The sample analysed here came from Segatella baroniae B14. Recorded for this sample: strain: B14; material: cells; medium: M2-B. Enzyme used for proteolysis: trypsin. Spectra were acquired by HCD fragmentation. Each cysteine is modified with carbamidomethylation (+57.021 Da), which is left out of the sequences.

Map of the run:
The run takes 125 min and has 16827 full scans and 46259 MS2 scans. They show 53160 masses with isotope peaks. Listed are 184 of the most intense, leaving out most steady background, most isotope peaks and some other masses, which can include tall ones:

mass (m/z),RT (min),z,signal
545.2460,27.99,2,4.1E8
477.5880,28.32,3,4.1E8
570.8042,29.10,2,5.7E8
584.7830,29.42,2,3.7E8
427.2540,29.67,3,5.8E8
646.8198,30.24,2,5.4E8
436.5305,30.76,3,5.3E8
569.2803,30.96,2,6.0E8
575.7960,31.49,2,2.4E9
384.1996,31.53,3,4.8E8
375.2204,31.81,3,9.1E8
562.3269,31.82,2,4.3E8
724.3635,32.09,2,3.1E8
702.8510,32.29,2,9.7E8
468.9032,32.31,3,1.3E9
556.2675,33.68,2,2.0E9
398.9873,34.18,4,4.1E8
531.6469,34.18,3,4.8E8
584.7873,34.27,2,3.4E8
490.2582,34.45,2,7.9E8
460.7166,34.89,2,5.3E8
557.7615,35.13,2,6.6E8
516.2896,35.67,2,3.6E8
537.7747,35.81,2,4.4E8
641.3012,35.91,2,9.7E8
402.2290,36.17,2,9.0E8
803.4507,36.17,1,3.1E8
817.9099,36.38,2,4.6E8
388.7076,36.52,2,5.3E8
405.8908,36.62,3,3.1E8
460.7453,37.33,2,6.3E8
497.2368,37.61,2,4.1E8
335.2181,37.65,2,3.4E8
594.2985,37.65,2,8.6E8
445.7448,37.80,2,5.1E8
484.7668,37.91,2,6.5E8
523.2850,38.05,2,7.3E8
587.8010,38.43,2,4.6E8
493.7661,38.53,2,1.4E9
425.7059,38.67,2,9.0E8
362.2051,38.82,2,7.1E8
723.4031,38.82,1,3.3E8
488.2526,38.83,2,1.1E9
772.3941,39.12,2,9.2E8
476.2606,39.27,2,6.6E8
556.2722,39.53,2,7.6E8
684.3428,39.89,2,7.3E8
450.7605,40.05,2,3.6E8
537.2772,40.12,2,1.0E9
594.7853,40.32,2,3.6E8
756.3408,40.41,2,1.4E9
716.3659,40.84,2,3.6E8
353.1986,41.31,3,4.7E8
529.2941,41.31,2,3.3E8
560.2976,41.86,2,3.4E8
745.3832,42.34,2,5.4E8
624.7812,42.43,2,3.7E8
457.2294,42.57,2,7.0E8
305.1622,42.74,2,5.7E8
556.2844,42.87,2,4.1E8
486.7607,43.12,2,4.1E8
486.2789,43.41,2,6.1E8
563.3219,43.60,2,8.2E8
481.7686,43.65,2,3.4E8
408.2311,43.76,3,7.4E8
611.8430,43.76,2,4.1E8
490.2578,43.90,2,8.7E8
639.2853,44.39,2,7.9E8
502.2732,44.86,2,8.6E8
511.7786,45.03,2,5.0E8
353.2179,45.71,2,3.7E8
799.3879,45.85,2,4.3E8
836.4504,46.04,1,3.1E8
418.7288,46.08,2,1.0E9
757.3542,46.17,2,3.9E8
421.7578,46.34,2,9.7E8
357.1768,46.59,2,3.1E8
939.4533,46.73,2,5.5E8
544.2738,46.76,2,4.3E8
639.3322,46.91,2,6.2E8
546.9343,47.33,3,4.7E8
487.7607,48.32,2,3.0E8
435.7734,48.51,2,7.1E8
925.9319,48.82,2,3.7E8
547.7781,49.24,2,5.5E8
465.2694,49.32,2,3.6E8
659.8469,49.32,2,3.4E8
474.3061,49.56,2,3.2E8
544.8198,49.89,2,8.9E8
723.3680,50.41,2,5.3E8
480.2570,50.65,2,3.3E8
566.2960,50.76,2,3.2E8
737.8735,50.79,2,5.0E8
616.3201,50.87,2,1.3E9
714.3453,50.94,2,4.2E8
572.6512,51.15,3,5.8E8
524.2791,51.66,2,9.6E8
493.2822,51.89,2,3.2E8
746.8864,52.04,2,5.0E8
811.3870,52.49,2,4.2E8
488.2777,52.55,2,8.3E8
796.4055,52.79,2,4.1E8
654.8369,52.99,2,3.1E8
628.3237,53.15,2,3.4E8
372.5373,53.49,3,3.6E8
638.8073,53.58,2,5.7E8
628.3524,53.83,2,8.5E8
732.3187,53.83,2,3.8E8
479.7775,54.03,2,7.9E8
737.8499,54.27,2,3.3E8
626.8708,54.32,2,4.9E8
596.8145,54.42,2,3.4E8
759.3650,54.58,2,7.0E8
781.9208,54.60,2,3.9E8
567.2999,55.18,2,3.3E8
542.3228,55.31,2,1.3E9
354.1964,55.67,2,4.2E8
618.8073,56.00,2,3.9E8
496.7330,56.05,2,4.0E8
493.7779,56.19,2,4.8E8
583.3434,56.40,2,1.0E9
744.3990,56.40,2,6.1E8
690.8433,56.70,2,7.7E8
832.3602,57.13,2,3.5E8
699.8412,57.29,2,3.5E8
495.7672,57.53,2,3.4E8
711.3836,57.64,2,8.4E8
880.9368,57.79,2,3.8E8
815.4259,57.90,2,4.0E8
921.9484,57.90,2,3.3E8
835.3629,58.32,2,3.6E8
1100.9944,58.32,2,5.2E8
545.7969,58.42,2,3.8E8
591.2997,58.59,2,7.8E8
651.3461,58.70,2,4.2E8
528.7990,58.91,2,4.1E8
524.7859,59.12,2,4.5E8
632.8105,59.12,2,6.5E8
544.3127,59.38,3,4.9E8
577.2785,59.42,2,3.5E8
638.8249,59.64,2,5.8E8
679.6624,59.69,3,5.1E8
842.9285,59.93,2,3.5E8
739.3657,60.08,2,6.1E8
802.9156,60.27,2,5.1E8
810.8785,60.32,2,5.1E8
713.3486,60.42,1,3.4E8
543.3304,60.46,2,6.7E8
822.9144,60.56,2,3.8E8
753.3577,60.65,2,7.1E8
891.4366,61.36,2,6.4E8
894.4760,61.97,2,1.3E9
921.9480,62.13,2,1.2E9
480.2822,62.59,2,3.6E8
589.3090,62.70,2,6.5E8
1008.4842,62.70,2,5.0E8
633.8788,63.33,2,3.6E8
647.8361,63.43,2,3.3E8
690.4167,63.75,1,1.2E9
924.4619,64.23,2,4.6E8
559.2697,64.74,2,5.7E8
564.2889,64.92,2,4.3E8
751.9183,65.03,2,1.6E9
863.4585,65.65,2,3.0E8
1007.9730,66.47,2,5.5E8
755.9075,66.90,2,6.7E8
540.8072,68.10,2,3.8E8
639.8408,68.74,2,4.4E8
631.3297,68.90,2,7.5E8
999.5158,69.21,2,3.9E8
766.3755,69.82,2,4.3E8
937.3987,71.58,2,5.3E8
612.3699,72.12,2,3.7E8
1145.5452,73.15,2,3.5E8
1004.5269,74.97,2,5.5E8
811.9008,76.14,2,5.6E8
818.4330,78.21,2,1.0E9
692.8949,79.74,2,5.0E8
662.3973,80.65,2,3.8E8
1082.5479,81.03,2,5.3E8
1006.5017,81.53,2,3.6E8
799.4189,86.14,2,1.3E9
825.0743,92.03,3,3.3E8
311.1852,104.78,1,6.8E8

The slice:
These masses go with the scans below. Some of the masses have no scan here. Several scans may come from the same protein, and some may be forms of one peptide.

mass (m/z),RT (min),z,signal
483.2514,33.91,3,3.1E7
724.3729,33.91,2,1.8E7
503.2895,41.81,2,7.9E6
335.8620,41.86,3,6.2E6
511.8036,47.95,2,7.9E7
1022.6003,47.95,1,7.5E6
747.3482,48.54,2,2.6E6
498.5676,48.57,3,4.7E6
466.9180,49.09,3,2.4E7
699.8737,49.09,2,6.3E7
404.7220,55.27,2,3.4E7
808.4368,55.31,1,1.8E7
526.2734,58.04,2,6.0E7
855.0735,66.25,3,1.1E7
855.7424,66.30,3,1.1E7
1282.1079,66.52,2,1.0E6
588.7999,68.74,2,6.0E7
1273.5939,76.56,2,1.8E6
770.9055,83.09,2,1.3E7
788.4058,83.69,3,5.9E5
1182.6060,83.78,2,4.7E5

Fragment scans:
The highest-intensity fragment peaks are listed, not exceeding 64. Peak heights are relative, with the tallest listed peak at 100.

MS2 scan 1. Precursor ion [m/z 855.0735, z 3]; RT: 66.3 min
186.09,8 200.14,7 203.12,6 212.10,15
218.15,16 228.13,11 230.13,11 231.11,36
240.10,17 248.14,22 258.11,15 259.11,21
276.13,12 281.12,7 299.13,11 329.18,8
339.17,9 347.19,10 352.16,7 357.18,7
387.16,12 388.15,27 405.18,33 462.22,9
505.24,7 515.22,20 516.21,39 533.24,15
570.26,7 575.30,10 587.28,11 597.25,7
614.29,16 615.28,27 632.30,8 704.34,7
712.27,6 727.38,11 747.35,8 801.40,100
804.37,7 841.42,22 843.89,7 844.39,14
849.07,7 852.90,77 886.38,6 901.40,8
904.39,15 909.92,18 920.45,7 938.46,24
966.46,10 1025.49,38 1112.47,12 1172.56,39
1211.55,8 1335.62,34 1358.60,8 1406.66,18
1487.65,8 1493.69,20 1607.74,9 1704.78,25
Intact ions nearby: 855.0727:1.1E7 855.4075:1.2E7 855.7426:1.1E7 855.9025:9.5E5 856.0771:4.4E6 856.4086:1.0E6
Candidate: QFEQVLNPNSAYFSHPELDEAK, 99%
From: Thioredoxin family protein (PBR_1467, D8DTI3, Segatella baroniae)
Fragment ions: 200.14 [y2-H2O]; 212.10 [int(NP)]; 218.15 [y2]; 228.13 [int(QV)]; 240.10 [int(EQ-H2O)]; 248.14 [a2]; 258.11 [int(EQ)]; 259.11 [b2-NH3]; 276.13 [b2]; 281.12 [int(PNS-H2O)]; 299.13 [int(PNS)]; 329.18 [y3-H2O]; 339.17 [int(EQV-H2O)]; 347.19 [y3]; 357.18 [int(EQV)]; 387.16 [b3-H2O]; 388.15 [b3-NH3]; 405.18 [b3]; 462.22 [y4]; 505.24 [a4]; 515.22 [b4-H2O]; 516.21 [b4-NH3]; 533.24 [b4]; 575.30 [y5]; 614.29 [b5-H2O]; 615.28 [b5-NH3]; 632.30 [b5]; 704.34 [y6]; 727.38 [b6-H2O]; 747.35 [y13++]; 801.40 [y7]; 804.37 [y14++]; 841.42 [b7-H2O]; 843.89 [y15-H2O++]; 844.39 [y15-NH3++]; 849.07 [parent-H2O+++]; 852.90 [y15++]; 901.40 [y16-NH3++]; 909.92 [y16++]; 920.45 [y8-H2O]; 938.46 [y8]; 966.46 [y17++]; 1025.49 [y9]; 1172.56 [y10]; 1335.62 [y11]; 1406.66 [y12]; 1493.69 [y13]; 1607.74 [y14]; 1704.78 [y15]

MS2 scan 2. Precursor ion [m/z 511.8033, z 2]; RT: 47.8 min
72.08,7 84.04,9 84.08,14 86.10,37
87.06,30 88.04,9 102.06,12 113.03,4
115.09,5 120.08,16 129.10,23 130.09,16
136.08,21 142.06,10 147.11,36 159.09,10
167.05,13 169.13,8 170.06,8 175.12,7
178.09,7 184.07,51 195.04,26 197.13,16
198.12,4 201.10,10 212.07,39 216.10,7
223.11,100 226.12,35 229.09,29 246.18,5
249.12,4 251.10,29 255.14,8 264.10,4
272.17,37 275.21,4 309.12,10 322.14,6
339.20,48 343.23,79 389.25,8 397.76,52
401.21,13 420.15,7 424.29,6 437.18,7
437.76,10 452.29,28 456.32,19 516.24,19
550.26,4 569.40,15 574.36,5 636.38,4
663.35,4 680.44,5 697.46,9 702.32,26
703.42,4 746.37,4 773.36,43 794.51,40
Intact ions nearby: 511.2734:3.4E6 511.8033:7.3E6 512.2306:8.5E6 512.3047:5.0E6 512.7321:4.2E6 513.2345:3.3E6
Candidate: NNPQIIPVK, 99%
From: Thioredoxin family protein (PBR_1467, D8DTI3, Segatella baroniae)
Fragment ions: 72.08 [Imm-V]; 84.04 [Imm-Q-NH3]; 84.08 [Imm-K-NH3]; 86.10 [Imm-L/I]; 87.06 [a1]; 129.10 [y1-H2O]; 130.09 [y1-NH3]; 147.11 [y1]; 201.10 [a2]; 212.07 [b2-NH3]; 229.09 [b2]; 246.18 [y2]; 309.12 [b3-NH3]; 339.20 [int(PQI)]; 343.23 [y3]; 389.25 [y7-NH3++]; 397.76 [y7++]; 437.18 [b4-NH3]; 452.29 [int(PQII)]; 456.32 [y4]; 550.26 [b5-NH3]; 569.40 [y5]; 663.35 [b6-NH3]; 680.44 [y6-NH3]; 697.46 [y6]; 794.51 [y7]
Further peaks fit a co-eluting peptide: SYAWDEPR (2+), giving 175.12 [y1]; 251.10 [b2]; 272.17 [y2]; 322.14 [b3]; 401.21 [y3]; 516.24 [y4]; 702.32 [y5]; 773.36 [y6]

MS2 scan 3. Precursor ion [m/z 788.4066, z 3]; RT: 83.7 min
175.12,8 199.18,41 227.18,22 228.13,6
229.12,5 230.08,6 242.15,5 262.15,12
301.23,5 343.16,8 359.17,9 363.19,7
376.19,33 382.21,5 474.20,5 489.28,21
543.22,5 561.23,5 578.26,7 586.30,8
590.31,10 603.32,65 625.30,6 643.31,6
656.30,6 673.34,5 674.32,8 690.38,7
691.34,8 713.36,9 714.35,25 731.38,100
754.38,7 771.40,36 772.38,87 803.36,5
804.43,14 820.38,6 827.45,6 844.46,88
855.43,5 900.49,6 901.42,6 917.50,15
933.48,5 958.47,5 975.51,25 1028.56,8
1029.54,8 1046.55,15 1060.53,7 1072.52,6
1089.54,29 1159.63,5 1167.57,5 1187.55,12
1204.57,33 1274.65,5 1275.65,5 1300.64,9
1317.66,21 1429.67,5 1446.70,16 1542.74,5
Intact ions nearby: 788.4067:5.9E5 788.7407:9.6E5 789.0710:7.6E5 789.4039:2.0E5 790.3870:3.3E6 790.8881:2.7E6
Candidate: IIFGSTANLELDNMLQNINSR, 99%
From: Thioredoxin family protein (PBR_1467, D8DTI3, Segatella baroniae)
Fragment ions: 175.12 [y1]; 199.18 [a2]; 227.18 [b2]; 228.13 [int(NL)]; 229.12 [int(LD)]; 230.08 [int(DN)]; 242.15 [int(LQ)]; 262.15 [y2]; 343.16 [int(LDN)]; 359.17 [y3-NH3]; 376.19 [y3]; 474.20 [int(LDNM)]; 489.28 [y4]; 586.30 [y5-NH3]; 603.32 [y5]; 690.38 [b7]; 713.36 [y6-H2O]; 714.35 [y6-NH3]; 731.38 [y6]; 771.40 [y13-H2O++]; 804.43 [b8]; 844.46 [y7]; 900.49 [b9-NH3]; 917.50 [b9]; 958.47 [y8-NH3]; 975.51 [y8]; 1029.54 [b10-NH3]; 1046.55 [b10]; 1072.52 [y9-NH3]; 1089.54 [y9]; 1159.63 [b11]; 1187.55 [y10-NH3]; 1204.57 [y10]; 1274.65 [b12]; 1275.65 [b12 M+1]; 1300.64 [y11-NH3]; 1317.66 [y11]; 1429.67 [y12-NH3]; 1446.70 [y12]

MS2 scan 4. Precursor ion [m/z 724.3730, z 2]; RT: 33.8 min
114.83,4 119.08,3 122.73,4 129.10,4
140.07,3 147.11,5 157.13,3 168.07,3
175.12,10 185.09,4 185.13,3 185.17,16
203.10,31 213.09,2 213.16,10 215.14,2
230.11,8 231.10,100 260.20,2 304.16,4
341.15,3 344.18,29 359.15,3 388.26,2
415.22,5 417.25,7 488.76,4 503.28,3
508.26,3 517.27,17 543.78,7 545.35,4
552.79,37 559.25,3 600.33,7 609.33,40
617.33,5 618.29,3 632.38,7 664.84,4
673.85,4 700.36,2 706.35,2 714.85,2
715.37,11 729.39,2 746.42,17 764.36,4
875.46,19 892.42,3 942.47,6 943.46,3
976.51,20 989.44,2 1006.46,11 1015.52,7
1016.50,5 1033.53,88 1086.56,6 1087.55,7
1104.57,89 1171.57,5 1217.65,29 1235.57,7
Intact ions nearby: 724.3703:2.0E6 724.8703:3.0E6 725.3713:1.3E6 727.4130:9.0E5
Candidate: TEIAGTENSKLER, 99%
From: Thioredoxin family protein (PBR_1467, D8DTI3, Segatella baroniae)
Fragment ions: 157.13 [int(IA-CO)]; 175.12 [y1]; 185.13 [int(IA)]; 203.10 [a2]; 213.09 [b2-H2O]; 230.11 [int(AGT)]; 231.10 [b2]; 304.16 [y2]; 344.18 [b3]; 359.15 [int(AGTE)]; 415.22 [b4]; 417.25 [y3]; 488.76 [y8++]; 508.26 [y9-H2O++]; 517.27 [y9++]; 543.78 [y10-H2O++]; 545.35 [y4]; 552.79 [y10++]; 600.33 [y11-H2O++]; 609.33 [y11++]; 632.38 [y5]; 664.84 [y12-H2O++]; 673.85 [y12++]; 715.37 [parent-H2O++]; 729.39 [y6-NH3]; 746.42 [y6]; 875.46 [y7]; 976.51 [y8]; 1015.52 [y9-H2O]; 1016.50 [y9-NH3]; 1033.53 [y9]; 1086.56 [y10-H2O]; 1087.55 [y10-NH3]; 1104.57 [y10]; 1217.65 [y11]
Further peaks fit a co-eluting peptide: IVTQNQM[Oxidation]NDQLK (2+), giving 147.11 [y1]; 213.16 [b2]; 260.20 [y2]; 388.26 [y3]; 503.28 [y4]; 617.33 [y5]; 764.36 [y6]; 892.42 [y7]; 1006.46 [y8]; 1235.57 [y10]

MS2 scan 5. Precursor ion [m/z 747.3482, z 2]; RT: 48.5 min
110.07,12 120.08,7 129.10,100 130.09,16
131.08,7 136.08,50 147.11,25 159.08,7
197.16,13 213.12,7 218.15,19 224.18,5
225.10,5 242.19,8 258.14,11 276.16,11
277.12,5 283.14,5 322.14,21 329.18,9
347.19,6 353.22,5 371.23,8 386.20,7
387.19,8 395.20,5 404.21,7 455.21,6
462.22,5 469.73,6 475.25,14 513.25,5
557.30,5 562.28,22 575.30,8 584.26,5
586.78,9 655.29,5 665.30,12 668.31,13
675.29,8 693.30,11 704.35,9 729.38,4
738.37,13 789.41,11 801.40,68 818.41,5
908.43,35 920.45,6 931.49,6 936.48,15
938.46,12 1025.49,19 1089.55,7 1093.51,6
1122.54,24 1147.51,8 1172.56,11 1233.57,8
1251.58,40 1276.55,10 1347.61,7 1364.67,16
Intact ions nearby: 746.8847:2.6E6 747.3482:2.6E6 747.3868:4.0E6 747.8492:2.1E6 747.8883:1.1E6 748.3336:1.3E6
Against scan 1, this peptide measures about 1069.52 Da lighter. Recurring here: scan 1's y3, y4, y5, y6, y7, y8, y9 and y10.
Candidate: SAYFSHPELDEAK, 99%
From: Thioredoxin family protein (PBR_1467, D8DTI3, Segatella baroniae)
Fragment ions: 110.07 [Imm-H]; 120.08 [Imm-F]; 129.10 [y1-H2O]; 130.09 [y1-NH3]; 131.08 [a2]; 136.08 [Imm-Y]; 147.11 [y1]; 159.08 [b2]; 218.15 [y2]; 225.10 [int(SH)]; 322.14 [b3]; 329.18 [y3-H2O]; 347.19 [y3]; 455.21 [int(PELD)]; 462.22 [y4]; 469.73 [y8++]; 513.25 [y9++]; 557.30 [y5-H2O]; 575.30 [y5]; 584.26 [int(PELDE)]; 586.78 [y10++]; 655.29 [int(PELDEA)]; 665.30 [a6]; 668.31 [y11++]; 675.29 [b6-H2O]; 693.30 [b6]; 704.35 [y6]; 801.40 [y7]; 920.45 [y8-H2O]; 938.46 [y8]; 1025.49 [y9]; 1147.51 [b10]; 1172.56 [y10]; 1276.55 [b11]

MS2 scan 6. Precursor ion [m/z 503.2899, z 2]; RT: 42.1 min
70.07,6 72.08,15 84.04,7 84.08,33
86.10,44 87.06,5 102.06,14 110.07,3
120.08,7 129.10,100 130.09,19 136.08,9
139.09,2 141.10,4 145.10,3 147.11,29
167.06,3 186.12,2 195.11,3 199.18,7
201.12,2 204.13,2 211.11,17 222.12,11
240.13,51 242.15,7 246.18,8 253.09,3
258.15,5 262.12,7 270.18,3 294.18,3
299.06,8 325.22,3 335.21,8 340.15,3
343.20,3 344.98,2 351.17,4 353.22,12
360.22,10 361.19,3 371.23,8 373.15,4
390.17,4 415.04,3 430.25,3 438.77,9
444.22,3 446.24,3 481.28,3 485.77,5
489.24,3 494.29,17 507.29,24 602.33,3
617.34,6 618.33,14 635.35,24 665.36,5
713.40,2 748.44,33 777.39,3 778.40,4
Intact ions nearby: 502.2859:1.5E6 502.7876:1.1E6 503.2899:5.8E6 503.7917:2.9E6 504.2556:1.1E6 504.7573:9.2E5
Candidate: EKIQFNVK, 99%
From: Thioredoxin family protein (PBR_1467, D8DTI3, Segatella baroniae)
Fragment ions: 72.08 [Imm-V]; 84.04 [Imm-E-H2O]; 84.08 [Imm-K-NH3]; 86.10 [Imm-L/I]; 87.06 [Imm-N]; 102.06 [a1]; 120.08 [Imm-F]; 129.10 [y1-H2O]; 130.09 [y1-NH3]; 147.11 [y1]; 240.13 [b2-H2O]; 242.15 [int(IQ)]; 246.18 [y2]; 258.15 [b2]; 262.12 [int(FN)]; 343.20 [y3-NH3]; 353.22 [b3-H2O]; 360.22 [y3]; 361.19 [int(FNV)]; 371.23 [b3]; 430.25 [y7-NH3++]; 438.77 [y7++]; 481.28 [b4-H2O]; 494.29 [parent-H2O++]; 507.29 [y4]; 618.33 [y5-NH3]; 635.35 [y5]; 748.44 [y6]

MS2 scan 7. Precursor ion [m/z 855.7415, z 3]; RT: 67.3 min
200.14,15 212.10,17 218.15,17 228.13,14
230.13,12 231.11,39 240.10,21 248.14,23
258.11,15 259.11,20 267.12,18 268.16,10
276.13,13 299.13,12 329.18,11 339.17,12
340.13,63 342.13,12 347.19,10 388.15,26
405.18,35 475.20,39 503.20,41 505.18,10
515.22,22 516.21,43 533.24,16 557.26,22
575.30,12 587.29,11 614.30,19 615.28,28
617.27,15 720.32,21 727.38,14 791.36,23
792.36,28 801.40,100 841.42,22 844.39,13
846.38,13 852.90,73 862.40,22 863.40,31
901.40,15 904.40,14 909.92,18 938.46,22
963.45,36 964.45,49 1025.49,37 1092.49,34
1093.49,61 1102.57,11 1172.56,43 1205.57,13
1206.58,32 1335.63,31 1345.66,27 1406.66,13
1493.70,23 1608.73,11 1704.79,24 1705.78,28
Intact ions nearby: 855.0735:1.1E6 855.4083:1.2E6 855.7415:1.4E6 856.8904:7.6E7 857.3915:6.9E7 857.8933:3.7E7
Candidate: QFEQVLNPNSAYFSHPELDEAK via the M+2 peak, 99%
From: Thioredoxin family protein (PBR_1467, D8DTI3, Segatella baroniae)
Fragment ions: 200.14 [y2-H2O]; 212.10 [int(NP)]; 218.15 [y2]; 228.13 [int(QV)]; 240.10 [int(EQ-H2O)]; 248.14 [a2]; 258.11 [int(EQ)]; 259.11 [b2-NH3]; 276.13 [b2]; 299.13 [int(PNS)]; 329.18 [y3-H2O]; 347.19 [y3]; 388.15 [b3-NH3]; 405.18 [b3]; 515.22 [b4-H2O]; 516.21 [b4-NH3]; 533.24 [b4]; 575.30 [y5]; 614.30 [b5-H2O]; 615.28 [b5-NH3]; 727.38 [b6-H2O]; 801.40 [y7]; 841.42 [b7-H2O]; 844.39 [y15-NH3++]; 852.90 [y15++]; 901.40 [y16-NH3++]; 909.92 [y16++]; 938.46 [y8]; 1025.49 [y9]; 1172.56 [y10]; 1335.63 [y11]; 1406.66 [y12]; 1493.70 [y13]; 1608.73 [b14-NH3]; 1704.79 [y15]; 1705.78 [y15 M+1]

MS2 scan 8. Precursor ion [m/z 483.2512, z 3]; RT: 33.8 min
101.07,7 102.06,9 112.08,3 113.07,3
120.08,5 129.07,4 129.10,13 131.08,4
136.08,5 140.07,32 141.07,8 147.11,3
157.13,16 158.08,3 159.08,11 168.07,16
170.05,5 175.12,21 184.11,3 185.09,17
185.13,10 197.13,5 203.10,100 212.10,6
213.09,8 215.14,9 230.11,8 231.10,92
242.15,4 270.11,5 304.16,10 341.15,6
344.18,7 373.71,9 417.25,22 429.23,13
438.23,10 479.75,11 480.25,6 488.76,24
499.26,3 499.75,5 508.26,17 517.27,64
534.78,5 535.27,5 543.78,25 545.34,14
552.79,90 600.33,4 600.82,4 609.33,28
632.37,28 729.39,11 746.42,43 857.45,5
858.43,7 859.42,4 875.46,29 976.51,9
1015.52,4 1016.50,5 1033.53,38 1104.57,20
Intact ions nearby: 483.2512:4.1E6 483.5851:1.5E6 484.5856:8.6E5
The same neutral mass as scan 4, at another charge and at about the same time. Shared peaks include that scan's y7, y8, y8++, y9, y9++, y10, y10++ and y11++.
Candidate: TEIAGTENSKLER, 99%
From: Thioredoxin family protein (PBR_1467, D8DTI3, Segatella baroniae)
Fragment ions: 101.07 [int(AG-CO)]; 102.06 [Imm-E]; 129.07 [int(AG)]; 131.08 [int(GT-CO)]; 141.07 [int(GT-H2O)]; 157.13 [int(IA-CO)]; 159.08 [int(GT)]; 175.12 [y1]; 185.13 [int(IA)]; 203.10 [a2]; 212.10 [int(AGT-H2O)]; 213.09 [b2-H2O]; 230.11 [int(AGT)]; 231.10 [b2]; 242.15 [int(IAG)]; 304.16 [y2]; 344.18 [b3]; 373.71 [y6++]; 417.25 [y3]; 429.23 [y7-H2O++]; 438.23 [y7++]; 479.75 [y8-H2O++]; 480.25 [y8-NH3++]; 488.76 [y8++]; 508.26 [y9-H2O++]; 517.27 [y9++]; 543.78 [y10-H2O++]; 545.34 [y4]; 552.79 [y10++]; 609.33 [y11++]; 632.37 [y5]; 729.39 [y6-NH3]; 746.42 [y6]; 857.45 [y7-H2O]; 858.43 [y7-NH3]; 875.46 [y7]; 976.51 [y8]; 1015.52 [y9-H2O]; 1016.50 [y9-NH3]; 1033.53 [y9]; 1104.57 [y10]

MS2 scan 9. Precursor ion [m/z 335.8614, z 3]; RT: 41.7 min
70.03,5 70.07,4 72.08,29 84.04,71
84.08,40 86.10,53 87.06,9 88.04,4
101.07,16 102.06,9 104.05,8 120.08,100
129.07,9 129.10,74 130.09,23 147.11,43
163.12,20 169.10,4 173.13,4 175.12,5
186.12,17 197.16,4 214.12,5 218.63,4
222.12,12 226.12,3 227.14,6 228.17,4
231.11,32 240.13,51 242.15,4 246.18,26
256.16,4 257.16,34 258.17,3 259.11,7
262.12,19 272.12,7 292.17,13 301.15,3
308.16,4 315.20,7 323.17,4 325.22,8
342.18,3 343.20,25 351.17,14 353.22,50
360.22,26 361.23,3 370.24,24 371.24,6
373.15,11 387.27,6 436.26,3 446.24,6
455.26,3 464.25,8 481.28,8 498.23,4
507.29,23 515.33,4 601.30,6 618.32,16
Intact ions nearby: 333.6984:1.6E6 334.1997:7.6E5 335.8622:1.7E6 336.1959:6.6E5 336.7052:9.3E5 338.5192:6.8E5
Same neutral mass as scan 6, at another charge and at about the same time. Shared peaks include scan 6's y1, y2, y3 and y4.
Candidate: EKIQFNVK, 99%
From: Thioredoxin family protein (PBR_1467, D8DTI3, Segatella baroniae)
Fragment ions: 72.08 [Imm-V]; 84.04 [Imm-E-H2O]; 84.08 [Imm-K-NH3]; 86.10 [Imm-L/I]; 87.06 [Imm-N]; 101.07 [Imm-Q]; 102.06 [a1]; 120.08 [Imm-F]; 129.10 [y1-H2O]; 130.09 [y1-NH3]; 147.11 [y1]; 186.12 [int(NV-CO)]; 214.12 [int(NV)]; 228.17 [y2-H2O]; 240.13 [b2-H2O]; 242.15 [int(IQ)]; 246.18 [y2]; 262.12 [int(FN)]; 343.20 [y3-NH3]; 353.22 [b3-H2O]; 360.22 [y3]; 370.24 [int(KIQ)]; 481.28 [b4-H2O]; 507.29 [y4]; 618.32 [y5-NH3]

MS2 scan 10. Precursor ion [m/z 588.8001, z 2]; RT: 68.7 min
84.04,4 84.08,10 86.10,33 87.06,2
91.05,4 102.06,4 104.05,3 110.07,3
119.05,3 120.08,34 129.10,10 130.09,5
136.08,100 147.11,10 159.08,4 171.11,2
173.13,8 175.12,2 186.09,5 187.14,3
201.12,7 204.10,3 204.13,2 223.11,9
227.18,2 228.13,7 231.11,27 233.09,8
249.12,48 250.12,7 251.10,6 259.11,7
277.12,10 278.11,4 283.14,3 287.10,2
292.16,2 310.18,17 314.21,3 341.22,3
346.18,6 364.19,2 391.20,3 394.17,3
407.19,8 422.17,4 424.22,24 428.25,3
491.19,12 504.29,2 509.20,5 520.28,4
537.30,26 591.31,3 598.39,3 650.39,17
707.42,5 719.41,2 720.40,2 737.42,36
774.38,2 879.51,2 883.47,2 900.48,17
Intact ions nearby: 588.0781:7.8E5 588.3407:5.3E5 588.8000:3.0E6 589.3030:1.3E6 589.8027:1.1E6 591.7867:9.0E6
Candidate: EFYSLLNYK, 99%
From: Thioredoxin family protein (PBR_1467, D8DTI3, Segatella baroniae)
Fragment ions: 84.04 [Imm-E-H2O]; 84.08 [Imm-K-NH3]; 86.10 [Imm-L/I]; 87.06 [Imm-N]; 102.06 [a1]; 120.08 [Imm-F]; 129.10 [y1-H2O]; 130.09 [y1-NH3]; 136.08 [Imm-Y]; 147.11 [y1]; 173.13 [int(SL-CO)]; 201.12 [int(SL)]; 223.11 [int(YS-CO)]; 227.18 [int(LL)]; 228.13 [int(LN)]; 233.09 [int(YS-H2O)]; 249.12 [a2]; 251.10 [int(YS)]; 259.11 [b2-H2O]; 277.12 [b2]; 278.11 [int(NY)]; 292.16 [y2-H2O]; 310.18 [y2]; 314.21 [int(SLL)]; 341.22 [int(LLN)]; 346.18 [int(YSL-H2O)]; 364.19 [int(YSL)]; 407.19 [y3-NH3]; 422.17 [b3-H2O]; 424.22 [y3]; 428.25 [int(SLLN)]; 509.20 [b4-H2O]; 520.28 [y4-NH3]; 537.30 [y4]; 650.39 [y5]; 719.41 [y6-H2O]; 737.42 [y6]; 900.48 [y7]

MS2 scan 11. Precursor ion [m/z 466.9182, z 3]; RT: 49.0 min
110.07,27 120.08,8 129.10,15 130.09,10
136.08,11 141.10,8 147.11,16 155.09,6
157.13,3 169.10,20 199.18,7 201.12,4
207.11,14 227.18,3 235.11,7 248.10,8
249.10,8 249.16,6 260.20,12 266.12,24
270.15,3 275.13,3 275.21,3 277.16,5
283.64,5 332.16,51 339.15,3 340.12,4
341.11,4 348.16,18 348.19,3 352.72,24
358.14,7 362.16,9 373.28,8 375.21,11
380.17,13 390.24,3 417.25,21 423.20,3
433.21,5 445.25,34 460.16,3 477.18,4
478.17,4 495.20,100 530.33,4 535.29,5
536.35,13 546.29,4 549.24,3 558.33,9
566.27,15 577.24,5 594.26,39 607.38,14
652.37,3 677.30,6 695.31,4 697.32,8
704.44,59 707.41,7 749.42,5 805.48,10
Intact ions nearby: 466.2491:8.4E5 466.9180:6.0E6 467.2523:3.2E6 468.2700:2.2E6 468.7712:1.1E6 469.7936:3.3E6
Candidate: HQNDVTPAYIIK, 99%
From: Thioredoxin family protein (PBR_1467, D8DTI3, Segatella baroniae)
Fragment ions: 110.07 [Imm-H]; 129.10 [y1-H2O]; 130.09 [y1-NH3]; 136.08 [Imm-Y]; 141.10 [int(PA-CO)]; 147.11 [y1]; 169.10 [int(PA)]; 199.18 [int(II-CO)]; 201.12 [int(VT)]; 207.11 [int(AY-CO)]; 227.18 [int(II)]; 235.11 [int(AY)]; 248.10 [b4++]; 249.10 [b2-NH3]; 249.16 [int(YI-CO)]; 260.20 [y2]; 266.12 [b2]; 270.15 [int(TPA)]; 277.16 [int(YI)]; 332.16 [int(PAY)]; 339.15 [b6-H2O++]; 348.16 [b6++]; 348.19 [int(AYI)]; 352.72 [y6++]; 358.14 [int(QND)]; 362.16 [b3-H2O]; 373.28 [y3]; 380.17 [b3]; 390.24 [int(YII)]; 423.20 [b8-H2O++]; 433.21 [int(TPAY)]; 445.25 [int(PAYI)]; 477.18 [b4-H2O]; 478.17 [b4-NH3]; 495.20 [b4]; 536.35 [y4]; 558.33 [int(PAYII)]; 566.27 [a5]; 577.24 [b5-NH3]; 594.26 [b5]; 607.38 [y5]; 677.30 [b6-H2O]; 695.31 [b6]; 704.44 [y6]; 805.48 [y7]

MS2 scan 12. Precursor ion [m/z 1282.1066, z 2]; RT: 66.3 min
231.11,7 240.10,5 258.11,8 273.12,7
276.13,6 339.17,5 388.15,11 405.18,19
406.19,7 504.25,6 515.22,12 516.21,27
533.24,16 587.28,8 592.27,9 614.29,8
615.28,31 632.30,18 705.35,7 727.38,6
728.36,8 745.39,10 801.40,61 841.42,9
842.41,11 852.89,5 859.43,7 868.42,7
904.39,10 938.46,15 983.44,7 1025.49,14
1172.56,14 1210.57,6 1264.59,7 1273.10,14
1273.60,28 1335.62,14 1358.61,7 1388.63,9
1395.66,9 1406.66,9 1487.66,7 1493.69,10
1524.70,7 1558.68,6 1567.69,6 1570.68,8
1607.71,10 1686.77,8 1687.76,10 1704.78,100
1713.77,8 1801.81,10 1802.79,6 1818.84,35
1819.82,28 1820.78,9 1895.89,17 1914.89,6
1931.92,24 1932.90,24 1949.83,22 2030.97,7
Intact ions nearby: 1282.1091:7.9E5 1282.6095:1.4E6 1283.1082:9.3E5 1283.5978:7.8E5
Same neutral mass as scan 1, at another charge and at about the same time. Recurring here: scan 1's y8, y9, y10, y11, y12, y13, y15 and y15++.
Candidate: QFEQVLNPNSAYFSHPELDEAK, 99%
From: Thioredoxin family protein (PBR_1467, D8DTI3, Segatella baroniae)
Fragment ions: 240.10 [int(EQ-H2O)]; 258.11 [int(EQ)]; 273.12 [int(NSA)]; 276.13 [b2]; 388.15 [b3-NH3]; 405.18 [b3]; 504.25 [int(FEQV)]; 515.22 [b4-H2O]; 516.21 [b4-NH3]; 533.24 [b4]; 614.29 [b5-H2O]; 615.28 [b5-NH3]; 632.30 [b5]; 727.38 [b6-H2O]; 728.36 [b6-NH3]; 745.39 [b6]; 801.40 [y7]; 841.42 [b7-H2O]; 842.41 [b7-NH3]; 852.89 [y15++]; 859.43 [b7]; 938.46 [y8]; 1025.49 [y9]; 1172.56 [y10]; 1273.10 [parent-H2O++]; 1273.60 [parent-NH3++]; 1335.62 [y11]; 1406.66 [y12]; 1493.69 [y13]; 1686.77 [y15-H2O]; 1687.76 [y15-NH3]; 1704.78 [y15]; 1801.81 [y16-NH3]; 1818.84 [y16]; 1914.89 [y17-NH3]; 1931.92 [y17]; 2030.97 [y18]

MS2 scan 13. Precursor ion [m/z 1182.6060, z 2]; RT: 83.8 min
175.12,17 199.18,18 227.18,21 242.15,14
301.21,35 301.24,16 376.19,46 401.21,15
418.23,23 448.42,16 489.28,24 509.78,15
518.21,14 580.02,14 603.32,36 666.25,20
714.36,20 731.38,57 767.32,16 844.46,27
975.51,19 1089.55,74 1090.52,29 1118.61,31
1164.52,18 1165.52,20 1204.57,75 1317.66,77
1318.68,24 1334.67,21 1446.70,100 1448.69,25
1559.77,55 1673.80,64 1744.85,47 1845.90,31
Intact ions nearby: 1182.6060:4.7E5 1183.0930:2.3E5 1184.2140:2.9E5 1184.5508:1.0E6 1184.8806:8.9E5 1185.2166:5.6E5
Candidate: IIFGSTANLELDNMLQNINSR via the M+1 peak, 99%
From: Thioredoxin family protein (PBR_1467, D8DTI3, Segatella baroniae)
Fragment ions: 175.12 [y1]; 199.18 [a2]; 227.18 [b2]; 242.15 [int(LQ)]; 376.19 [y3]; 489.28 [y4]; 603.32 [y5]; 714.36 [y6-NH3]; 731.38 [y6]; 844.46 [y7]; 975.51 [y8]; 1089.55 [y9]; 1204.57 [y10]; 1317.66 [y11]; 1446.70 [y12]; 1559.77 [y13]; 1673.80 [y14]; 1744.85 [y15]; 1845.90 [y16]

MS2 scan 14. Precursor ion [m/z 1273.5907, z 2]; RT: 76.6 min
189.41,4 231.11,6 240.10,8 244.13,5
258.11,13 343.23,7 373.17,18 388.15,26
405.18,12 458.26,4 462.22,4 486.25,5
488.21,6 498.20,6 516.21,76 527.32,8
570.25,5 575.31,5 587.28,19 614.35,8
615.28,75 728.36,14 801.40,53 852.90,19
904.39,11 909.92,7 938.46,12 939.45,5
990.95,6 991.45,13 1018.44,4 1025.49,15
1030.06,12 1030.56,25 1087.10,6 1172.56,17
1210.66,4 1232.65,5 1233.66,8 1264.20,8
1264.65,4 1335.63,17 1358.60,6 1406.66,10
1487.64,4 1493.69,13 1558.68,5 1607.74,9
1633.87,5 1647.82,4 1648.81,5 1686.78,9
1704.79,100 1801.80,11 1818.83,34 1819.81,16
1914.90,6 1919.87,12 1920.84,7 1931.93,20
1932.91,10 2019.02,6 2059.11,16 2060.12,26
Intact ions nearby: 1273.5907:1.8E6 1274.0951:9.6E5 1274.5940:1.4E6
Compared with scan 12, this peptide measures about 17.03 Da lighter. The peaks in common include scan 12's y10, y11, y12, y13, y15, y15++, y16 and y17. Moved by the same mass: scan 12's b3 to 388.15, b4 to 516.21, b5 to 615.28, b6 to 728.36.
Candidate: [Gln->pyro-Glu]-QFEQVLNPNSAYFSHPELDEAK, 99%
From: Thioredoxin family protein (PBR_1467, D8DTI3, Segatella baroniae)
Fragment ions: 231.11 [a2]; 240.10 [int(EQ-H2O)]; 258.11 [int(EQ)]; 388.15 [b3]; 405.18 [int(FEQ)]; 462.22 [y4]; 488.21 [a4]; 498.20 [b4-H2O]; 516.21 [b4]; 575.31 [y5]; 587.28 [a5]; 615.28 [b5]; 728.36 [b6]; 801.40 [y7]; 852.90 [y15++]; 909.92 [y16++]; 938.46 [y8]; 939.45 [b8]; 1025.49 [y9]; 1172.56 [y10]; 1335.63 [y11]; 1406.66 [y12]; 1493.69 [y13]; 1607.74 [y14]; 1686.78 [y15-H2O]; 1704.79 [y15]; 1801.80 [y16-NH3]; 1818.83 [y16]; 1914.90 [y17-NH3]; 1931.93 [y17]

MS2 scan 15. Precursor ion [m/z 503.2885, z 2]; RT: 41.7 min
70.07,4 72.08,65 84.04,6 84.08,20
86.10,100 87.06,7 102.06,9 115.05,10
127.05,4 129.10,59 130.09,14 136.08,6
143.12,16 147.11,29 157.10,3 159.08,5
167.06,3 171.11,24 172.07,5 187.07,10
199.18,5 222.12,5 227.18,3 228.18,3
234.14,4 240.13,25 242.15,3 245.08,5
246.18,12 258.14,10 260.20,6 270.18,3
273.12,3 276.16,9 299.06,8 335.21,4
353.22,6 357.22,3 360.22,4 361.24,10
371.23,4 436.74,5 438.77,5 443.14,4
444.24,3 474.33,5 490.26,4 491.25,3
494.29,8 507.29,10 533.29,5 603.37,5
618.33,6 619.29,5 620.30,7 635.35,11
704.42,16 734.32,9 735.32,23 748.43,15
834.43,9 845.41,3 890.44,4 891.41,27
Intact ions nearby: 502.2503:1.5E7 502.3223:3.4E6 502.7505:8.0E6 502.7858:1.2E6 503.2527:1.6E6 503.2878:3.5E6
Same neutral mass as scan 9, at another charge and at about the same time. The peaks in common include that scan's y1, y2, y3 and y4.
Candidate: EKIQFNVK, 99%
From: Thioredoxin family protein (PBR_1467, D8DTI3, Segatella baroniae)
Fragment ions: 72.08 [Imm-V]; 84.04 [Imm-E-H2O]; 84.08 [Imm-K-NH3]; 86.10 [Imm-L/I]; 87.06 [Imm-N]; 102.06 [a1]; 129.10 [y1-H2O]; 130.09 [y1-NH3]; 147.11 [y1]; 240.13 [b2-H2O]; 242.15 [int(IQ)]; 246.18 [y2]; 258.14 [b2]; 353.22 [b3-H2O]; 360.22 [y3]; 371.23 [b3]; 438.77 [y7++]; 494.29 [parent-H2O++]; 507.29 [y4]; 618.33 [y5-NH3]; 635.35 [y5]; 748.43 [y6]

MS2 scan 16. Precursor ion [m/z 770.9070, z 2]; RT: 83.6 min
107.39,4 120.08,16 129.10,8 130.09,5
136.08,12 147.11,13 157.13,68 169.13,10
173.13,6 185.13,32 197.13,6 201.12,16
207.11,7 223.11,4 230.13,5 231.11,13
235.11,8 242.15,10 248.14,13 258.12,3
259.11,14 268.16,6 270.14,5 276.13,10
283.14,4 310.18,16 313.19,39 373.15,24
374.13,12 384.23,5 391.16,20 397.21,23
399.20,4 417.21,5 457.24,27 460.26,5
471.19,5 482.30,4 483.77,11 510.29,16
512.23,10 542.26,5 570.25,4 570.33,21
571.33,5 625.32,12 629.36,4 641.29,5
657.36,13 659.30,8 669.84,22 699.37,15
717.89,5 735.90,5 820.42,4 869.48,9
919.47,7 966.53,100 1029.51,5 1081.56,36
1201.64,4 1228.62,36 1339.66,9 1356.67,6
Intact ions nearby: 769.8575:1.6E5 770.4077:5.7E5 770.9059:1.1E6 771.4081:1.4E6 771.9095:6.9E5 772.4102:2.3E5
Candidate: AIQFDPVAEIFYK, 99%
From: Thioredoxin family protein (PBR_1467, D8DTI3, Segatella baroniae)
Fragment ions: 120.08 [Imm-F]; 129.10 [y1-H2O]; 130.09 [y1-NH3]; 136.08 [Imm-Y]; 147.11 [y1]; 157.13 [a2]; 169.13 [int(PV-CO)]; 185.13 [b2]; 197.13 [int(PV)]; 242.15 [int(IQ)]; 248.14 [int(QF-CO)]; 268.16 [int(PVA)]; 276.13 [int(QF)]; 310.18 [y2]; 313.19 [b3]; 391.16 [int(QFD)]; 397.21 [int(PVAE)]; 457.24 [y3]; 460.26 [b4]; 483.77 [y8++]; 510.29 [int(PVAEI)]; 570.33 [y4]; 657.36 [int(PVAEIF)]; 669.84 [y11-H2O++]; 699.37 [y5]; 869.48 [y7]; 966.53 [y8]; 1081.56 [y9]; 1228.62 [y10]; 1339.66 [y11-NH3]; 1356.67 [y11]

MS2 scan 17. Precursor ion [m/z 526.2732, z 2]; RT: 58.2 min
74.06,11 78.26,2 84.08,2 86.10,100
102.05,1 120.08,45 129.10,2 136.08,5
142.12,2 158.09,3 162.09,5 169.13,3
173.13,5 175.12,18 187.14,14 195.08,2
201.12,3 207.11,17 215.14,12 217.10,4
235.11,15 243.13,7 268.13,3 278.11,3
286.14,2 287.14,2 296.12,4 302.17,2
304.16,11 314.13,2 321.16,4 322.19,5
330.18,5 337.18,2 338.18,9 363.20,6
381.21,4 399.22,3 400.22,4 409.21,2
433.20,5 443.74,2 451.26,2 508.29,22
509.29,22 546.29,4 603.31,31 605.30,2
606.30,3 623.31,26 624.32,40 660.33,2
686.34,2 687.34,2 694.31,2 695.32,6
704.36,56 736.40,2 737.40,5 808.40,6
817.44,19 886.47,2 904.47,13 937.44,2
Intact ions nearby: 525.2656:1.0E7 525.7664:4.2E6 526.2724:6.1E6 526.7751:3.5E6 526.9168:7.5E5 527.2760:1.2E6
Candidate: FSITGIEER, 99%
From: Thioredoxin family protein (PBR_1467, D8DTI3, Segatella baroniae)
Fragment ions: 74.06 [Imm-T]; 86.10 [Imm-L/I]; 102.05 [Imm-E]; 120.08 [Imm-F]; 158.09 [y1-NH3]; 173.13 [int(SI-CO)]; 175.12 [y1]; 187.14 [int(IT-CO)]; 201.12 [int(SI)]; 207.11 [a2]; 215.14 [int(IT)]; 217.10 [b2-H2O]; 235.11 [b2]; 243.13 [int(IE)]; 287.14 [y2-NH3]; 302.17 [int(SIT)]; 304.16 [y2]; 330.18 [b3-H2O]; 433.20 [y3]; 443.74 [y8-H2O++]; 546.29 [y4]; 603.31 [y5]; 686.34 [y6-H2O]; 704.36 [y6]; 817.44 [y7]; 886.47 [y8-H2O]; 904.47 [y8]

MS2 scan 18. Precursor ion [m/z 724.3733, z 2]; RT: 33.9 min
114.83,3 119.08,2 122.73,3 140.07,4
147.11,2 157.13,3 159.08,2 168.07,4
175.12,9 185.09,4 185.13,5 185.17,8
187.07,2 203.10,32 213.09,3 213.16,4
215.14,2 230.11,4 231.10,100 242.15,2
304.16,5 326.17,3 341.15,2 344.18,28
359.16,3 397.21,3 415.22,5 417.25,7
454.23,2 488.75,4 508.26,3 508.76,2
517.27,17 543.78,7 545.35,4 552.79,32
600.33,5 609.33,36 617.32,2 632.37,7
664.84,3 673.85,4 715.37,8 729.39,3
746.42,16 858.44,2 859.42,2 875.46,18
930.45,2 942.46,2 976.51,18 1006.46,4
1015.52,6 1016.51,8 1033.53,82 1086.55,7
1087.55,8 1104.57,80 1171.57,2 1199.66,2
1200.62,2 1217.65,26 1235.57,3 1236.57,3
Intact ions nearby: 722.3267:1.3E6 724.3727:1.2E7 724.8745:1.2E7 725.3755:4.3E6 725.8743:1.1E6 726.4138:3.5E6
The same neutral mass as scan 8, at another charge and at about the same time. Shared peaks include that scan's y7, y8, y8++, y9, y9++, y10, y10++ and y11++.
Candidate: TEIAGTENSKLER, 99%
From: Thioredoxin family protein (PBR_1467, D8DTI3, Segatella baroniae)
Fragment ions: 157.13 [int(IA-CO)]; 159.08 [int(GT)]; 175.12 [y1]; 185.13 [int(IA)]; 203.10 [a2]; 213.09 [b2-H2O]; 230.11 [int(AGT)]; 231.10 [b2]; 242.15 [int(IAG)]; 304.16 [y2]; 326.17 [b3-H2O]; 344.18 [b3]; 359.16 [int(AGTE)]; 397.21 [b4-H2O]; 415.22 [b4]; 417.25 [y3]; 454.23 [b5-H2O]; 488.75 [y8++]; 508.26 [y9-H2O++]; 517.27 [y9++]; 543.78 [y10-H2O++]; 552.79 [y10++]; 600.33 [y11-H2O++]; 609.33 [y11++]; 632.37 [y5]; 664.84 [y12-H2O++]; 673.85 [y12++]; 715.37 [parent-H2O++]; 729.39 [y6-NH3]; 746.42 [y6]; 858.44 [y7-NH3]; 875.46 [y7]; 976.51 [y8]; 1015.52 [y9-H2O]; 1016.51 [y9-NH3]; 1033.53 [y9]; 1086.55 [y10-H2O]; 1087.55 [y10-NH3]; 1104.57 [y10]; 1200.62 [y11-NH3]; 1217.65 [y11]

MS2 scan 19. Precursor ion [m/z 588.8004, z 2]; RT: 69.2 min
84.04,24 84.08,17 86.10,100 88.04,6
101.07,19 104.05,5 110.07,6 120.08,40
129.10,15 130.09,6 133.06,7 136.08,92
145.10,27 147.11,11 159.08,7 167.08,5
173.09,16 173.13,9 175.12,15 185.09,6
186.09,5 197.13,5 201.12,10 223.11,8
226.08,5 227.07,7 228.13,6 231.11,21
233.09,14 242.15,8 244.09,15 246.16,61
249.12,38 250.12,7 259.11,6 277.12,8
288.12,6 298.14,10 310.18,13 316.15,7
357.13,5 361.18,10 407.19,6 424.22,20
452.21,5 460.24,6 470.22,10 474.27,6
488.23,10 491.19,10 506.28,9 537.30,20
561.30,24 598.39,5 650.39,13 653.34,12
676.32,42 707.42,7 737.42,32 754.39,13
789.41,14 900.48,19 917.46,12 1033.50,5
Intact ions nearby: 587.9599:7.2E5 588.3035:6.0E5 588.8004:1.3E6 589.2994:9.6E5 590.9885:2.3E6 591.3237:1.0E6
The same precursor as scan 10. Shared peaks include scan 10's b2, y1, y2, y3, y4, y5, y6 and y7.
Candidate: EFYSLLNYK, 99%
From: Thioredoxin family protein (PBR_1467, D8DTI3, Segatella baroniae)
Fragment ions: 84.04 [Imm-E-H2O]; 84.08 [Imm-K-NH3]; 86.10 [Imm-L/I]; 120.08 [Imm-F]; 129.10 [y1-H2O]; 130.09 [y1-NH3]; 136.08 [Imm-Y]; 147.11 [y1]; 173.13 [int(SL-CO)]; 201.12 [int(SL)]; 228.13 [int(LN)]; 249.12 [a2]; 259.11 [b2-H2O]; 277.12 [b2]; 310.18 [y2]; 407.19 [y3-NH3]; 424.22 [y3]; 537.30 [y4]; 650.39 [y5]; 737.42 [y6]; 900.48 [y7]
Further peaks fit a co-eluting peptide: TADSLLQDQIDSLDAR (3+), giving 173.09 [b2]; 175.12 [y1]; 246.16 [y2]; 288.12 [b3]; 361.18 [y3]; 474.27 [y4]; 488.23 [b5]; 561.30 [y5]; 676.32 [y6]; 789.41 [y7]

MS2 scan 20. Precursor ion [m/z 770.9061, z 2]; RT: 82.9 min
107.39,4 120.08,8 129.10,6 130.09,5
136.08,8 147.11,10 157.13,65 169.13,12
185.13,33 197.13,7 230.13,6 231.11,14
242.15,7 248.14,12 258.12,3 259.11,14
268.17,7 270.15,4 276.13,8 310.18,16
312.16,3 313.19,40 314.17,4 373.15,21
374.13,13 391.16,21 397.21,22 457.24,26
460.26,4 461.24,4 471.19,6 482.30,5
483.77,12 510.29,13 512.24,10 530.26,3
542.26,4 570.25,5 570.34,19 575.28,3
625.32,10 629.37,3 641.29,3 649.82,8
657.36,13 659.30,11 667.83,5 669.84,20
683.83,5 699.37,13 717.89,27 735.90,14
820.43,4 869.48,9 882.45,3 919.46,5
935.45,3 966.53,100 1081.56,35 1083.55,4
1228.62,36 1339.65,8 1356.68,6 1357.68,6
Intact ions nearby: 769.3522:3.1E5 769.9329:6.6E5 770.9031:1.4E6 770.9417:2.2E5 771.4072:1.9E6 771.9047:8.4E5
Same precursor as scan 16. Recurring here: scan 16's y3, y5, y7, y8, y8++, y9, y10 and y11.
Candidate: AIQFDPVAEIFYK, 99%
From: Thioredoxin family protein (PBR_1467, D8DTI3, Segatella baroniae)
Fragment ions: 120.08 [Imm-F]; 129.10 [y1-H2O]; 130.09 [y1-NH3]; 136.08 [Imm-Y]; 147.11 [y1]; 157.13 [a2]; 169.13 [int(PV-CO)]; 185.13 [b2]; 197.13 [int(PV)]; 242.15 [int(IQ)]; 248.14 [int(QF-CO)]; 268.17 [int(PVA)]; 276.13 [int(QF)]; 310.18 [y2]; 312.16 [int(DPV)]; 313.19 [b3]; 314.17 [int(AEI)]; 391.16 [int(QFD)]; 397.21 [int(PVAE)]; 457.24 [y3]; 460.26 [b4]; 461.24 [int(AEIF)]; 483.77 [y8++]; 510.29 [int(PVAEI)]; 575.28 [b5]; 657.36 [int(PVAEIF)]; 669.84 [y11-H2O++]; 699.37 [y5]; 869.48 [y7]; 966.53 [y8]; 1081.56 [y9]; 1228.62 [y10]; 1339.65 [y11-NH3]; 1356.68 [y11]; 1357.68 [y11 M+1]

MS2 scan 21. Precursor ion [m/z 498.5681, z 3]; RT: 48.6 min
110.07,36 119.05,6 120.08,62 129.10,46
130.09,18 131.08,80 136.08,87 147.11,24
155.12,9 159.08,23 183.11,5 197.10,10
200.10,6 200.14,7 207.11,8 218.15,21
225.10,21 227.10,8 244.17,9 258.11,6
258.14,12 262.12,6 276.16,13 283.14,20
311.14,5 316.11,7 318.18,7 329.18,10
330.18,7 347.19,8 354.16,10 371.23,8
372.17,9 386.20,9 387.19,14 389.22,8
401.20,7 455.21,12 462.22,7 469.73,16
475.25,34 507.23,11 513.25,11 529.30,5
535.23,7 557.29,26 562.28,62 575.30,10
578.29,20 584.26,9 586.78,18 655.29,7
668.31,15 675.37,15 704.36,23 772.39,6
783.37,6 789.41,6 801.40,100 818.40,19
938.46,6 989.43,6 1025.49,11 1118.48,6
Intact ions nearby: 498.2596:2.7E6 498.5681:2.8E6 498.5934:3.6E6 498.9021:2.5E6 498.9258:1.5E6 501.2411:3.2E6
Same neutral mass as scan 5, at another charge and at about the same time. Shared peaks include scan 5's y5, y7, y8, y8++, y9, y9++, y10++ and y11++.
Candidate: SAYFSHPELDEAK, 99%
From: Thioredoxin family protein (PBR_1467, D8DTI3, Segatella baroniae)
Fragment ions: 110.07 [Imm-H]; 120.08 [Imm-F]; 129.10 [y1-H2O]; 130.09 [y1-NH3]; 131.08 [a2]; 136.08 [Imm-Y]; 147.11 [y1]; 159.08 [b2]; 197.10 [int(SH-CO)]; 200.14 [y2-H2O]; 218.15 [y2]; 225.10 [int(SH)]; 227.10 [int(PE)]; 283.14 [int(YF-CO)]; 311.14 [int(YF)]; 316.11 [int(DEA)]; 329.18 [y3-H2O]; 347.19 [y3]; 354.16 [int(FSH-H2O)]; 372.17 [int(FSH)]; 401.20 [y7++]; 455.21 [int(PELD)]; 462.22 [y4]; 469.73 [y8++]; 513.25 [y9++]; 535.23 [int(YFSH)]; 557.29 [y5-H2O]; 575.30 [y5]; 584.26 [int(PELDE)]; 586.78 [y10++]; 655.29 [int(PELDEA)]; 668.31 [y11++]; 801.40 [y7]; 938.46 [y8]; 1025.49 [y9]

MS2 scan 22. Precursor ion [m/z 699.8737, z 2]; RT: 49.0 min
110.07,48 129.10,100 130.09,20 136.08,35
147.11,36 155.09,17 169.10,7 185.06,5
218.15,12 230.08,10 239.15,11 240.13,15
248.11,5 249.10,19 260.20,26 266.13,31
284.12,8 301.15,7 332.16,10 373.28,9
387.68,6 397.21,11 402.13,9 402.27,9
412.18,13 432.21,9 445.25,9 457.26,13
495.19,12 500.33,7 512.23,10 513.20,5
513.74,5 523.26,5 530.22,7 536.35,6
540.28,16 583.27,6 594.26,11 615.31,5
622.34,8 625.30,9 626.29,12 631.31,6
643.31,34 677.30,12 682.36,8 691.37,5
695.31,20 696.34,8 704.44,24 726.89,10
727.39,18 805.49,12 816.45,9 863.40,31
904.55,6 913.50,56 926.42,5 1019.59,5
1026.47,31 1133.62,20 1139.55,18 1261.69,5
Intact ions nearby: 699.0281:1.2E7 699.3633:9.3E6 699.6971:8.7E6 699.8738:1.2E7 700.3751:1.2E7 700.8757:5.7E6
The same neutral mass as scan 11, in a different charge state and at about the same time. Recurring here: that scan's b5, b6, y1, y2, y3, y4, y6 and y7.
Candidate: HQNDVTPAYIIK, 99%
From: Thioredoxin family protein (PBR_1467, D8DTI3, Segatella baroniae)
Fragment ions: 110.07 [Imm-H]; 129.10 [y1-H2O]; 130.09 [y1-NH3]; 136.08 [Imm-Y]; 147.11 [y1]; 169.10 [int(PA)]; 248.11 [b2-H2O]; 249.10 [b2-NH3]; 260.20 [y2]; 266.13 [b2]; 332.16 [int(PAY)]; 373.28 [y3]; 387.68 [b7-H2O++]; 432.21 [b8++]; 445.25 [int(PAYI)]; 513.74 [b9++]; 536.35 [y4]; 594.26 [b5]; 622.34 [y11-H2O++]; 677.30 [b6-H2O]; 691.37 [parent-NH3++]; 695.31 [b6]; 704.44 [y6]; 805.49 [y7]; 863.40 [b8]; 904.55 [y8]; 1019.59 [y9]; 1026.47 [b9]; 1133.62 [y10]; 1139.55 [b10]; 1261.69 [y11]
Further peaks fit a co-eluting peptide: DNGDKIPADQKPGIEDALAK (3+), giving 218.15 [y2]; 230.08 [b2]; 402.13 [b4]; 402.27 [y4]; 530.22 [b5]; 643.31 [b6]; 816.45 [y8]; 913.50 [y9]; 926.42 [b9]

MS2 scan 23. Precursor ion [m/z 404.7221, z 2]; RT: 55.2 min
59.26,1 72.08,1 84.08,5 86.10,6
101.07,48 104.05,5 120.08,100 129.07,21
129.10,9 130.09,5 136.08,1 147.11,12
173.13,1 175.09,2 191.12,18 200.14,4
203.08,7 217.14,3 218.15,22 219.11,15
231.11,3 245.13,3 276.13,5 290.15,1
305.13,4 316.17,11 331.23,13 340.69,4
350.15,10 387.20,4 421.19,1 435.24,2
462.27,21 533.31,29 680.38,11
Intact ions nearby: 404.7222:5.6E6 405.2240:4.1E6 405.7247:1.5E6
Candidate: GAFAMLAK, 99%
From: Thioredoxin family protein (PBR_1467, D8DTI3, Segatella baroniae)
Fragment ions: 84.08 [Imm-K-NH3]; 86.10 [Imm-L/I]; 101.07 [a2]; 104.05 [Imm-M]; 120.08 [Imm-F]; 129.07 [b2]; 129.10 [y1-H2O]; 130.09 [y1-NH3]; 147.11 [y1]; 175.09 [int(AM-CO)]; 191.12 [int(AF-CO)]; 200.14 [y2-H2O]; 203.08 [int(AM)]; 217.14 [int(ML-CO)]; 218.15 [y2]; 219.11 [int(AF)]; 245.13 [int(ML)]; 276.13 [b3]; 290.15 [int(AFA)]; 316.17 [int(AML)]; 331.23 [y3]; 340.69 [y6++]; 350.15 [int(FAM)]; 387.20 [int(AMLA)]; 421.19 [int(AFAM)]; 462.27 [y4]; 533.31 [y5]; 680.38 [y6]

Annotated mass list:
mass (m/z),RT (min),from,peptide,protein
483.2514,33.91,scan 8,TEIAGTENSKLER,Thioredoxin family protein (D8DTI3)
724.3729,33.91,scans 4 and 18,TEIAGTENSKLER,Thioredoxin family protein (D8DTI3)
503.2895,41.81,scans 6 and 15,EKIQFNVK,Thioredoxin family protein (D8DTI3)
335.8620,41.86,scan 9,EKIQFNVK,Thioredoxin family protein (D8DTI3)
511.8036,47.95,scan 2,NNPQIIPVK,Thioredoxin family protein (D8DTI3)
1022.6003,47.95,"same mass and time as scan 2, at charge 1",NNPQIIPVK,Thioredoxin family protein (D8DTI3)
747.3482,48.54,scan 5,SAYFSHPELDEAK,Thioredoxin family protein (D8DTI3)
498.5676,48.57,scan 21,SAYFSHPELDEAK,Thioredoxin family protein (D8DTI3)
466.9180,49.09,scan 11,HQNDVTPAYIIK,Thioredoxin family protein (D8DTI3)
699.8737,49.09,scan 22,HQNDVTPAYIIK,Thioredoxin family protein (D8DTI3)
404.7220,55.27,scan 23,GAFAMLAK,Thioredoxin family protein (D8DTI3)
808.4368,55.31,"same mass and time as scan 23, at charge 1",GAFAMLAK,Thioredoxin family protein (D8DTI3)
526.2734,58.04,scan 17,FSITGIEER,Thioredoxin family protein (D8DTI3)
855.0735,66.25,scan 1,QFEQVLNPNSAYFSHPELDEAK,Thioredoxin family protein (D8DTI3)
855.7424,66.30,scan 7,QFEQVLNPNSAYFSHPELDEAK via the M+2 peak,Thioredoxin family protein (D8DTI3)
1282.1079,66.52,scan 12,QFEQVLNPNSAYFSHPELDEAK,Thioredoxin family protein (D8DTI3)
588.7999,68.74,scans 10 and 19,EFYSLLNYK,Thioredoxin family protein (D8DTI3)
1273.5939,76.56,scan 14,[Gln->pyro-Glu]-QFEQVLNPNSAYFSHPELDEAK,Thioredoxin family protein (D8DTI3)
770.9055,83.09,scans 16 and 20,AIQFDPVAEIFYK,Thioredoxin family protein (D8DTI3)
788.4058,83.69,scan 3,IIFGSTANLELDNMLQNINSR,Thioredoxin family protein (D8DTI3)
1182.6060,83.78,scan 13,IIFGSTANLELDNMLQNINSR via the M+1 peak,Thioredoxin family protein (D8DTI3)

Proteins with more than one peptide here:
- Scans 1, 2, 3, 4, 5, 6, 7, 8, 9, 10, 11, 12, 13, 14, 15, 16, 17, 18, 19, 20, 21, 22 and 23: 11 peptides of Thioredoxin family protein (PBR_1467, D8DTI3, Segatella baroniae). These scans cover residues 20-27, 47-55, 59-67, 99-145 and 165-215 of its 356 residues.